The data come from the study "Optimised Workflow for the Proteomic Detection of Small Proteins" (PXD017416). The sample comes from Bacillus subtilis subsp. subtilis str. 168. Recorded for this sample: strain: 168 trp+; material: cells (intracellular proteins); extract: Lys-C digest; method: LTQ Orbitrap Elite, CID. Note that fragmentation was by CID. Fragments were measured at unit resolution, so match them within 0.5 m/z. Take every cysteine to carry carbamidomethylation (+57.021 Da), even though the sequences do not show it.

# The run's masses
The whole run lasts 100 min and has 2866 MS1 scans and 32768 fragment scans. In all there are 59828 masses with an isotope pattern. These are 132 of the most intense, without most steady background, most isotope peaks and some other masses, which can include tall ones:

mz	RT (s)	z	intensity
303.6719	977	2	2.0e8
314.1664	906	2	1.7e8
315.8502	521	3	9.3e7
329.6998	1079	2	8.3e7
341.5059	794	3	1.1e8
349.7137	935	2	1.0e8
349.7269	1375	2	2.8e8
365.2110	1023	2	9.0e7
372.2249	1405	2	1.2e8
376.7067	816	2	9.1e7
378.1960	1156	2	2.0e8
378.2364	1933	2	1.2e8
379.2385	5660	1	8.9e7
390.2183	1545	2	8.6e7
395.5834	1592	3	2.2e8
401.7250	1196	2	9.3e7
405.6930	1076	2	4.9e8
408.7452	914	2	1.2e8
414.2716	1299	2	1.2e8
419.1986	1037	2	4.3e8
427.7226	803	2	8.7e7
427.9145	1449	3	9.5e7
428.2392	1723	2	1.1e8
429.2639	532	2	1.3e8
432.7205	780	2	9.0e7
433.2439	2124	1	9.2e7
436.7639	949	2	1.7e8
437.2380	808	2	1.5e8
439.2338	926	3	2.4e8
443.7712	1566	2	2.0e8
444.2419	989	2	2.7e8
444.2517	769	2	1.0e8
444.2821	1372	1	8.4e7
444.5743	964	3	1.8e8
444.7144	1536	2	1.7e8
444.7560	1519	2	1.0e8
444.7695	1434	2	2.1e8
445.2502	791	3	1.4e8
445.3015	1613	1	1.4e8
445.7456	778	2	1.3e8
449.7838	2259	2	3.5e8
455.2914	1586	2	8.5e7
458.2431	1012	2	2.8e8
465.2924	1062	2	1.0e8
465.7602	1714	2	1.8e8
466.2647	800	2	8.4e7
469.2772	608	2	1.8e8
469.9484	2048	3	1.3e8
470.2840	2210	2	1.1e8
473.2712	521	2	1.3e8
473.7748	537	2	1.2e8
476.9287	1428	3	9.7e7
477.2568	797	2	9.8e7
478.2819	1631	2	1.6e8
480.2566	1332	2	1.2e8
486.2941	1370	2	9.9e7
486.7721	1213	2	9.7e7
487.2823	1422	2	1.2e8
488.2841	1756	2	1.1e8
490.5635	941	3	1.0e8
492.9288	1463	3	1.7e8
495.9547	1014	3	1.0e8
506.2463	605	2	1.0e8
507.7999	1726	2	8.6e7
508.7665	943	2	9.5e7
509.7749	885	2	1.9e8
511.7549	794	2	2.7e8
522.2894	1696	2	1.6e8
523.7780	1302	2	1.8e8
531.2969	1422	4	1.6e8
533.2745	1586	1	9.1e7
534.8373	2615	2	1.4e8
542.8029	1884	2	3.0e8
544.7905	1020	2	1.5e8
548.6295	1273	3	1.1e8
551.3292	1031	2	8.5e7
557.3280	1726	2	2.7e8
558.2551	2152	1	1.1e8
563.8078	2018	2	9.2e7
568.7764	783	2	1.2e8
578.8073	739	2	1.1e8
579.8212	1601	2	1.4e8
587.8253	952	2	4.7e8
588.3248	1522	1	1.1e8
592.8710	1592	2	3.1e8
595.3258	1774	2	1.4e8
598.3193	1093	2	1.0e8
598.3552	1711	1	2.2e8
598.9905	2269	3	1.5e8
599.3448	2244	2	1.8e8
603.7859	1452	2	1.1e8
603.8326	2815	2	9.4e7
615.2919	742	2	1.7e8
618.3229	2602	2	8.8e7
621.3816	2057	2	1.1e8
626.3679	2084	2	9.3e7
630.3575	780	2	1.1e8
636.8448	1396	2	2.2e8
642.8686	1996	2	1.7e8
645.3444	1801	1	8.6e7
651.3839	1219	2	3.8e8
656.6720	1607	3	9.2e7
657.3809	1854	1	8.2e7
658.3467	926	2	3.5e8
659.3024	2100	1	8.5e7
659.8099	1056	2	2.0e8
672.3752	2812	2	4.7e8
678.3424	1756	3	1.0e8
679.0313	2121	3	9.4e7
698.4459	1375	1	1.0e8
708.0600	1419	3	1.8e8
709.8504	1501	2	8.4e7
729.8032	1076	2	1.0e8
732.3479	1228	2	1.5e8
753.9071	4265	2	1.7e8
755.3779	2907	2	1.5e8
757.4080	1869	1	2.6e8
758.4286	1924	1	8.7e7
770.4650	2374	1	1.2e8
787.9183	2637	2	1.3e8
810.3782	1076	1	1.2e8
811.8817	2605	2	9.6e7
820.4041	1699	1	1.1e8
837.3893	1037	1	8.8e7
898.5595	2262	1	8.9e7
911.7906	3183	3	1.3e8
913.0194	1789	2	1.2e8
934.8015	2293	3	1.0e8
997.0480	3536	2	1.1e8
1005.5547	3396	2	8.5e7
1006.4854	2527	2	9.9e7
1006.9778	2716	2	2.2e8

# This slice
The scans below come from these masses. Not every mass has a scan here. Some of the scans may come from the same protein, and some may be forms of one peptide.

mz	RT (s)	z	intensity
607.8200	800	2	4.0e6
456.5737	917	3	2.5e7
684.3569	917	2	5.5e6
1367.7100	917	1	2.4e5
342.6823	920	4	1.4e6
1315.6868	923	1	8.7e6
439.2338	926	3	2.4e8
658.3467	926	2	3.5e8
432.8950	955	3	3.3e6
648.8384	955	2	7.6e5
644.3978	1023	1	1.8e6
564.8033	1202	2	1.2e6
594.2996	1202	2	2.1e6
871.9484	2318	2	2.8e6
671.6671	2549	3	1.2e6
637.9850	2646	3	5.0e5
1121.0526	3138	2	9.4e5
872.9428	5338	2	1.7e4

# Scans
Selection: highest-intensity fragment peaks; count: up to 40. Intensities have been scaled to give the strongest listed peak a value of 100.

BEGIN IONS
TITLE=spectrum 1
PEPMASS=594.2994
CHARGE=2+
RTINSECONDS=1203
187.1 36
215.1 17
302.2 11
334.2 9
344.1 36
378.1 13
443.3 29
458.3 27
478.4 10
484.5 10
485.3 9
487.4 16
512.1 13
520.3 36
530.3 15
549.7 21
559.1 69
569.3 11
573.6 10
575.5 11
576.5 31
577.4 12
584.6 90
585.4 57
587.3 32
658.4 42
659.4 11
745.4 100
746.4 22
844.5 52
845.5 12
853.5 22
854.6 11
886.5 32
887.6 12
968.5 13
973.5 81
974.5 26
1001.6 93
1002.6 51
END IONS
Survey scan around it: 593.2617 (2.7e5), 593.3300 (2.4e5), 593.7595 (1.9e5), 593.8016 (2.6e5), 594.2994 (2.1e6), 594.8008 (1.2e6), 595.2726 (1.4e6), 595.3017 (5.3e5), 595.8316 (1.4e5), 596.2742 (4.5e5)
Best hit: TIEVSAERDPA (prob. 0.99)
Peaks accounted for: y_2 (187.1), b_2 (215.1), y_3 (302.2), b_4 (443.3), y_4 (458.3), y_9-H2O++ (478.4), y_9++ (487.4), b_5 (530.3), y_5-H2O (569.3), y_5 (587.3), y_6 (658.4), y_6 isotope (659.4), y_7 (745.4), y_7 isotope (746.4), y_8 (844.5), y_8 isotope (845.5), b_8 (886.5), b_8 isotope (887.6), y_9 (973.5), y_9 isotope (974.5), b_9 (1001.6), b_9 isotope (1002.6)

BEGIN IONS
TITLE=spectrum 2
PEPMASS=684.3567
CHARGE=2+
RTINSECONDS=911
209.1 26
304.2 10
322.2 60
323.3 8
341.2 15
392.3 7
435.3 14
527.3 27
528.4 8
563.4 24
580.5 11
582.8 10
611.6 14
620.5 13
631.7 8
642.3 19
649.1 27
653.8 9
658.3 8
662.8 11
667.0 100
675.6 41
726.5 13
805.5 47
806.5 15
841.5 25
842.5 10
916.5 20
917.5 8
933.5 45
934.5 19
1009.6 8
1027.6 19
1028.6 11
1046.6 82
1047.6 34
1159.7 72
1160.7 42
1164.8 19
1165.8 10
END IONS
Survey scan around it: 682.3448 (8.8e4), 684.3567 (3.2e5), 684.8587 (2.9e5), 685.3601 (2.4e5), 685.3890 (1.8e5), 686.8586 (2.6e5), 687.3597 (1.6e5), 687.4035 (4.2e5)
Best hit: AHLLQYDSVHGK (prob. 0.99)
Peaks accounted for: b_2 (209.1), b_3-H2O (304.2), b_3 (322.2), y_3 (341.2), b_4 (435.3), y_5 (527.3), y_5 isotope (528.4), b_5 (563.4), y_10++ (580.5), b_11++ (611.6), y_6 (642.3), y_11++ (649.1), parent-H2O++ (675.6), b_6 (726.5), y_7 (805.5), y_7 isotope (806.5), b_7 (841.5), b_7 isotope (842.5), y_8-NH3 (916.5), y_8-NH3 isotope (917.5), y_8 (933.5), y_8 isotope (934.5), b_9-H2O (1009.6), b_9 (1027.6), b_9 isotope (1028.6), y_9 (1046.6), y_9 isotope (1047.6), y_10 (1159.7), y_10 isotope (1160.7), b_10 (1164.8), b_10 isotope (1165.8)

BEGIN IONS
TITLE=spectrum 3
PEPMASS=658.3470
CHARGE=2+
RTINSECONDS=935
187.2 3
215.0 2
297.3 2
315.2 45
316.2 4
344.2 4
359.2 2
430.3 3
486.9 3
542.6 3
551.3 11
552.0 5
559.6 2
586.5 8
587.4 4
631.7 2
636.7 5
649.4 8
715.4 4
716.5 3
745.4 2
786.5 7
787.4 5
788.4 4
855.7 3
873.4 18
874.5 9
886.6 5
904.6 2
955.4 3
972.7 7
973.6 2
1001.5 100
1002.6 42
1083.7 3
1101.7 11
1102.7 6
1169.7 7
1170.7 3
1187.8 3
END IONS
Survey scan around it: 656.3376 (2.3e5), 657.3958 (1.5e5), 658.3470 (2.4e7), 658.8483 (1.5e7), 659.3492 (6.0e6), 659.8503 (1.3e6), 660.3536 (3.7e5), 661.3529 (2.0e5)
Relative to scan 1, this peptide measures about 128.10 Da heavier. The peaks in common include scan 1's b_8 and b_9. Shifted by that mass: that scan's y_2 to 315.2 (y_3 here), y_3 to 430.3 (y_4 here), y_4 to 586.5 (y_5 here), y_5 to 715.4 (y_6 here), y_6 to 786.5 (y_7 here).
Best hit: TIEVSAERDPAK (prob. 0.99)
Peaks accounted for: a_2 (187.2), y_3-H2O (297.3), y_3 (315.2), b_3 (344.2), y_4 (430.3), y_9++ (486.9), y_10++ (551.3), y_5 (586.5), parent-H2O++ (649.4), y_6 (715.4), y_7 (786.5), y_8 (873.4), y_8 isotope (874.5), b_8 (886.6), y_9-NH3 (955.4), y_9 (972.7), b_9 (1001.5), b_9 isotope (1002.6), y_10-H2O (1083.7), y_10 (1101.7), y_10 isotope (1102.7), b_11 (1169.7), b_11 isotope (1170.7)

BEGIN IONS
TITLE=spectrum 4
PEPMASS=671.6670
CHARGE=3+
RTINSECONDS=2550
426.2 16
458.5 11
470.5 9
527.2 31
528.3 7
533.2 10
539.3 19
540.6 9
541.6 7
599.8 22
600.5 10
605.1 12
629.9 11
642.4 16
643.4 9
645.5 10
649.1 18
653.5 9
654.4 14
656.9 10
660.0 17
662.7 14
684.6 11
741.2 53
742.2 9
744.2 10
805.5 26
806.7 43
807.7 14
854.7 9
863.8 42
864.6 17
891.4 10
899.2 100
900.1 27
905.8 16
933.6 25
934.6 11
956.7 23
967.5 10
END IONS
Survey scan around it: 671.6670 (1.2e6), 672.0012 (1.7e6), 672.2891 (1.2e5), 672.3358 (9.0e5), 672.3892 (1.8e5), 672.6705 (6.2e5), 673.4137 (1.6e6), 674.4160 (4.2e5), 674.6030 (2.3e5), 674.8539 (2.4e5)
Relative to scan 2, the neutral mass is about 645.28 Da heavier. Shared peaks include that scan's y_5, y_6, y_7, y_8 and y_11++. Moved by the same mass: scan 2's b_3 to 967.5 (b_9 here).
Best hit: TDANMLAHLLQYDSVHGK (prob. 0.99)
Peaks accounted for: y_5 (527.2), y_5 isotope (528.3), b_5 (533.2), b_11++ (605.1), y_6 (642.4), y_6 isotope (643.4), y_11++ (649.1), y_12++ (684.6), y_13++ (741.2), b_13++ (744.2), y_7 (805.5), y_14++ (806.7), y_15++ (863.8), y_16++ (899.2), b_16++ (905.8), y_8 (933.6), y_8 isotope (934.6), y_17++ (956.7), b_9 (967.5)

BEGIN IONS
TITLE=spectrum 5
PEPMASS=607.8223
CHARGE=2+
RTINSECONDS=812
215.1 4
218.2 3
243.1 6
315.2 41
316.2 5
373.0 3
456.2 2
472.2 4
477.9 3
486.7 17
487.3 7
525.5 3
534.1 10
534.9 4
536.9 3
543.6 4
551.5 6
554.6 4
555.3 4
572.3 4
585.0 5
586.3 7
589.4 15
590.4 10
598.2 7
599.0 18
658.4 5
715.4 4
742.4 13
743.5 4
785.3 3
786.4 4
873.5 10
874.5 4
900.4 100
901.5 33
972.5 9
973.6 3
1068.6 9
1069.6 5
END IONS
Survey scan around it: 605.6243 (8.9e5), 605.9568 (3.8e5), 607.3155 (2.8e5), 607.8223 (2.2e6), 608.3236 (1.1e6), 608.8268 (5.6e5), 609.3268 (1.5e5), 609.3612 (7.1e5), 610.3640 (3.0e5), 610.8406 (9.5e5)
Compared with scan 3, the neutral mass is about 101.05 Da lighter. Shared peaks include scan 3's y_3, y_5, y_6, y_7, y_8, y_9, y_9++ and y_10++. Moved by the same mass: scan 3's b_3 to 243.1 (b_2 here), b_8 to 785.3 (b_7 here), b_9 to 900.4 (b_8 here), b_11 to 1068.6 (b_10 here).
Best hit: IEVSAERDPAK (prob. 0.99)
Peaks accounted for: a_2 (215.1), y_2 (218.2), b_2 (243.1), y_3 (315.2), y_9++ (486.7), y_10++ (551.5), y_5 (586.3), parent-H2O++ (599.0), y_6 (715.4), b_7 (785.3), y_7 (786.4), y_8 (873.5), y_8 isotope (874.5), b_8 (900.4), b_8 isotope (901.5), y_9 (972.5), y_9 isotope (973.6), b_10 (1068.6), b_10 isotope (1069.6)

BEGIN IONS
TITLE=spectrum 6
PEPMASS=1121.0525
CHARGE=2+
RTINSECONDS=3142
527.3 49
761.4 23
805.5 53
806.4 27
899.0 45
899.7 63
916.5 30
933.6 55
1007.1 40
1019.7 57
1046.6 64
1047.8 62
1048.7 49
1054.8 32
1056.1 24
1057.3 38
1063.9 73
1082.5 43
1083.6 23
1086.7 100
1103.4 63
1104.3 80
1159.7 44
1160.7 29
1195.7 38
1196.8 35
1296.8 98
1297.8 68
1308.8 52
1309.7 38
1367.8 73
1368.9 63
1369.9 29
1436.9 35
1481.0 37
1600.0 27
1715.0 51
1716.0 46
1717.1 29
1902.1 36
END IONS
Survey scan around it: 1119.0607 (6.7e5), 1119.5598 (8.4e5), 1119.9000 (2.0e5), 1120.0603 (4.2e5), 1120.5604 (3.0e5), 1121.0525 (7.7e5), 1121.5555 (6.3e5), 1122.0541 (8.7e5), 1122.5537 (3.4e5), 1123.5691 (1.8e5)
Against scan 4, the neutral mass is about 228.11 Da heavier. Shared peaks include that scan's y_5, y_7, y_8 and y_16++. Moved by the same mass, divided by the ion's charge: that scan's b_5 to 761.4 (b_7 here), b_9 to 1195.7 (b_11 here), b_16++ to 1019.7 (b_18++ here).
Best hit: DLTDANMLAHLLQYDSVHGK (prob. 0.99)
Peaks accounted for: y_5 (527.3), b_7 (761.4), y_7 (805.5), y_7 isotope (806.4), y_16++ (899.0), y_8-NH3 (916.5), y_8 (933.6), y_18++ (1007.1), b_18++ (1019.7), y_9 (1046.6), y_19++ (1063.9), b_10 (1082.5), b_10 isotope (1083.6), y_10 (1159.7), y_10 isotope (1160.7), b_11 (1195.7), b_11 isotope (1196.8), y_11 (1296.8), y_11 isotope (1297.8), b_12 (1308.8), b_12 isotope (1309.7), y_12 (1367.8), y_12 isotope (1368.9), b_13 (1436.9), y_13 (1481.0), b_14 (1600.0), b_15 (1715.0), b_15 isotope (1716.0)

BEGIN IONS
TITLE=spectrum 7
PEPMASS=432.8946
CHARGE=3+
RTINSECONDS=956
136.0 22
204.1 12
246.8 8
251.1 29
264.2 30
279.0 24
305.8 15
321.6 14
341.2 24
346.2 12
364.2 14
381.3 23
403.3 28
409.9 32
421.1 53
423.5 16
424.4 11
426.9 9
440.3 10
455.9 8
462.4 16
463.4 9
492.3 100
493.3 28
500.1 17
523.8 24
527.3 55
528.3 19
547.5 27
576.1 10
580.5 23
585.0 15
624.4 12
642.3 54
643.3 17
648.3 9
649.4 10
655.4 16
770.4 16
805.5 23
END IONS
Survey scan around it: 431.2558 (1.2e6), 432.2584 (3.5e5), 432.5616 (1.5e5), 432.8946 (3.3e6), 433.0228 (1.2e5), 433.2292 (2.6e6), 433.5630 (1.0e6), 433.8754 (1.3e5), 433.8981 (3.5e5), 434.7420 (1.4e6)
Against scan 2, the neutral mass is about 71.04 Da lighter. Recurring here: that scan's y_3, y_5, y_6, y_7 and y_10++. Shifted by that mass: scan 2's b_3 to 251.1 (b_2 here), b_4 to 364.2 (b_3 here), b_5 to 492.3 (b_4 here), b_6 to 655.4 (b_5 here), b_7 to 770.4 (b_6 here).
Best hit: HLLQYDSVHGK (prob. 0.99)
Peaks accounted for: imm. Y (136.0), y_2 (204.1), b_4++ (246.8), b_2 (251.1), y_5++ (264.2), y_6++ (321.6), y_3 (341.2), b_3-H2O (346.2), b_3 (364.2), y_7++ (403.3), parent-H2O+++ (426.9), y_4 (440.3), b_4 (492.3), b_4 isotope (493.3), y_9++ (523.8), y_5 (527.3), y_5 isotope (528.3), b_9++ (547.5), b_10++ (576.1), y_10++ (580.5), y_6 (642.3), y_6 isotope (643.3), b_5 (655.4), b_6 (770.4), y_7 (805.5)

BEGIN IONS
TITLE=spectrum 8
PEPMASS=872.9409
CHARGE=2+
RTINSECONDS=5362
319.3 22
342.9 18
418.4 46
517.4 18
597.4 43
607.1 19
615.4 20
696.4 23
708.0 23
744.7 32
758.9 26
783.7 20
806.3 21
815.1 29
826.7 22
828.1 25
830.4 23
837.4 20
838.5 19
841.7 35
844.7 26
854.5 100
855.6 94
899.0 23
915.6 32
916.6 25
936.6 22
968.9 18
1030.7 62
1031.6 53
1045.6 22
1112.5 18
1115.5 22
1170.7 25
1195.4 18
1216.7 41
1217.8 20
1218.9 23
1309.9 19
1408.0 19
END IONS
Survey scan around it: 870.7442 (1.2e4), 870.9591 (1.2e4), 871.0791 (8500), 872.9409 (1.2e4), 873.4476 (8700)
Best hit: LDAEVSVDGNNLVVN(deam)GK at M+1 (prob. 0.70) / LDAEVSVDGN(deam)NLVVN(deam)GK (prob. 0.10) / LDAEVSVDGNN(deam)LVVN(deam)GK (prob. 0.05)
Peaks accounted for under the best match: y_3 (319.3), y_4 (418.4), y_5 (517.4), b_6-H2O (597.4), b_6 (615.4), b_7-H2O (696.4), y_7 (744.7), y_9 (915.6), y_10 (1030.7), y_12 (1216.7), y_12 isotope (1217.8)

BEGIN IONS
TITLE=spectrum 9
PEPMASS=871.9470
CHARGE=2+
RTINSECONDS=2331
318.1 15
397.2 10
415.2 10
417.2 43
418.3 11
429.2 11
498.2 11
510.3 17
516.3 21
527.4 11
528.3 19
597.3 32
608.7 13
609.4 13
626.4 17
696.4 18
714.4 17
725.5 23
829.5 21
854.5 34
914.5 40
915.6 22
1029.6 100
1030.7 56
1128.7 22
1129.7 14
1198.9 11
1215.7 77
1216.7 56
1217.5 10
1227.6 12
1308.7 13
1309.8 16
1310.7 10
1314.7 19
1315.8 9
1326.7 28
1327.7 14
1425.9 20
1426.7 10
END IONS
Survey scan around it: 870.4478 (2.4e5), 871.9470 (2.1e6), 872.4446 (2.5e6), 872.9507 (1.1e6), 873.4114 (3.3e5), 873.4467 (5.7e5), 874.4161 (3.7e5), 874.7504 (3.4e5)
Best hit: LDAEVSVDGNNLVVNGK (prob. 0.99)
Peaks accounted for: y_3 (318.1), y_4 (417.2), y_4 isotope (418.3), b_4 (429.2), b_5-H2O (510.3), y_5 (516.3), b_5 (528.3), b_6-H2O (597.3), b_7-H2O (696.4), b_7 (714.4), y_7-H2O (725.5), b_8 (829.5), y_9 (914.5), y_9 isotope (915.6), y_10 (1029.6), y_10 isotope (1030.7), y_11 (1128.7), y_11 isotope (1129.7), y_12 (1215.7), y_12 isotope (1216.7), b_12 (1227.6), b_13-H2O (1308.7), b_13-NH3 (1309.8), b_13-NH3 isotope (1310.7), y_13 (1314.7), y_13 isotope (1315.8), b_13 (1326.7), b_13 isotope (1327.7), b_14 or y_14-H2O (1425.9)

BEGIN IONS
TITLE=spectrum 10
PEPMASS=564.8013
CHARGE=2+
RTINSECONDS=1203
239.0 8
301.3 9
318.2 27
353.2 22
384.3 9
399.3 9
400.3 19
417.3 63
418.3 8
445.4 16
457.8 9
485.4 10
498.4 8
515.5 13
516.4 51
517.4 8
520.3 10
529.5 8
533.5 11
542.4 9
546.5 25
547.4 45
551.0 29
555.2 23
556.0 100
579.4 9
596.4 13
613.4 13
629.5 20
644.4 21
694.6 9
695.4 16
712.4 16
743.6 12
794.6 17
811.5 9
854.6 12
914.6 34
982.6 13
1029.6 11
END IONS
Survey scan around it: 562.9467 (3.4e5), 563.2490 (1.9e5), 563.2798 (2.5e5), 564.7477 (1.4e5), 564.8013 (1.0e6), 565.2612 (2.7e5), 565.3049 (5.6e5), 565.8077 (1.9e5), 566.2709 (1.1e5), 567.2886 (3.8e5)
Relative to scan 9, the neutral mass is about 614.29 Da lighter. The peaks in common include scan 9's y_3, y_4, y_5, y_9 and y_10. Moved by the same mass: that scan's b_12 to 613.4 (b_6 here), b_13 to 712.4 (b_7 here).
Best hit: VDGNNLVVNGK (prob. 0.99)
Peaks accounted for: y_3-NH3 (301.3), y_3 (318.2), y_4-H2O (399.3), y_4-NH3 (400.3), y_4 (417.3), y_4 isotope (418.3), y_9++ (457.8), y_10++ (515.5), y_5 (516.4), y_5 isotope (517.4), parent-H2O++ (556.0), b_6-NH3 (596.4), b_6 (613.4), y_6 (629.5), b_7-NH3 (695.4), b_7 (712.4), y_7 (743.6), b_8-NH3 (794.6), b_8 (811.5), y_9 (914.6), b_10 (982.6), y_10 (1029.6)

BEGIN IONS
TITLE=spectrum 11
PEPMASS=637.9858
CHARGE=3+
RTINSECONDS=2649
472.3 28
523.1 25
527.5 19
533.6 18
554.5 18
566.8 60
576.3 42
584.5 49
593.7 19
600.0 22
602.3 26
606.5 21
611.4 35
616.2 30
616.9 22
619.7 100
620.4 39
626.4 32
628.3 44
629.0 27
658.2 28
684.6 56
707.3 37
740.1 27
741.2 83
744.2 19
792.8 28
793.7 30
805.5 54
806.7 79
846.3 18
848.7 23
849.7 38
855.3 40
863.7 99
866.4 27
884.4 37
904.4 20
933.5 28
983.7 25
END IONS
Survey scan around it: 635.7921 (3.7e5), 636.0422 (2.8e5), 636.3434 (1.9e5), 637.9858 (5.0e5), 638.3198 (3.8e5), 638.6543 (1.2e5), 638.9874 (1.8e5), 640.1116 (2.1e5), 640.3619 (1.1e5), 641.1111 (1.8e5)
Relative to scan 4, this peptide measures about 101.04 Da lighter. The peaks in common include that scan's y_5, y_7, y_8, y_12++, y_13++, y_14++ and y_15++. Shifted by that mass, divided by the ion's charge: scan 4's b_9 to 866.4 (b_8 here), b_11++ to 554.5 (b_10++ here), b_16++ to 855.3 (b_15++ here).
Best hit: DANMLAHLLQYDSVHGK (prob. 0.99)
Peaks accounted for: y_5 (527.5), b_10++ (554.5), y_15+++ (576.3), y_16+++ (600.0), b_6 (616.2), y_12++ (684.6), y_13++ (741.2), y_7 (805.5), y_14++ (806.7), b_15++ (855.3), y_15++ (863.7), b_8 (866.4), y_8 (933.5)

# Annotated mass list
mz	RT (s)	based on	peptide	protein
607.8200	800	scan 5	IEVSAERDPAK	gapA
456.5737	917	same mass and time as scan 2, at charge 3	AHLLQYDSVHGK	gapA
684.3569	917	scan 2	AHLLQYDSVHGK	gapA
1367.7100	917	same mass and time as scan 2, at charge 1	AHLLQYDSVHGK	gapA
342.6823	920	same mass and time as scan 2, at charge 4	AHLLQYDSVHGK	gapA
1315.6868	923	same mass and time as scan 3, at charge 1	TIEVSAERDPAK	gapA
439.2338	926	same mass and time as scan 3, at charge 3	TIEVSAERDPAK	gapA
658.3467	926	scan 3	TIEVSAERDPAK	gapA
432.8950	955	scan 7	HLLQYDSVHGK	gapA
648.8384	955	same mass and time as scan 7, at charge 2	HLLQYDSVHGK	gapA
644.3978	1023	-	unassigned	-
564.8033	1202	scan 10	VDGNNLVVNGK	gapA
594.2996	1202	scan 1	TIEVSAERDPA	gapA
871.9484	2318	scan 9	LDAEVSVDGNNLVVNGK	gapA
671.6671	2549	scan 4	TDANMLAHLLQYDSVHGK	gapA
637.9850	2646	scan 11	DANMLAHLLQYDSVHGK	gapA
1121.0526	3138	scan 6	DLTDANMLAHLLQYDSVHGK	gapA
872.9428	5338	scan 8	LDAEVSVDGNNLVVN(deam)GK at M+1 (modification uncertain)	gapA

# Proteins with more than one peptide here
- Scans 1, 2, 3, 4, 5, 6, 7, 8, 9, 10 and 11: 10 peptides of Glyceraldehyde-3-phosphate dehydrogenase 1 (gapA, P09124). These scans cover residues 34-82 of its 335 residues.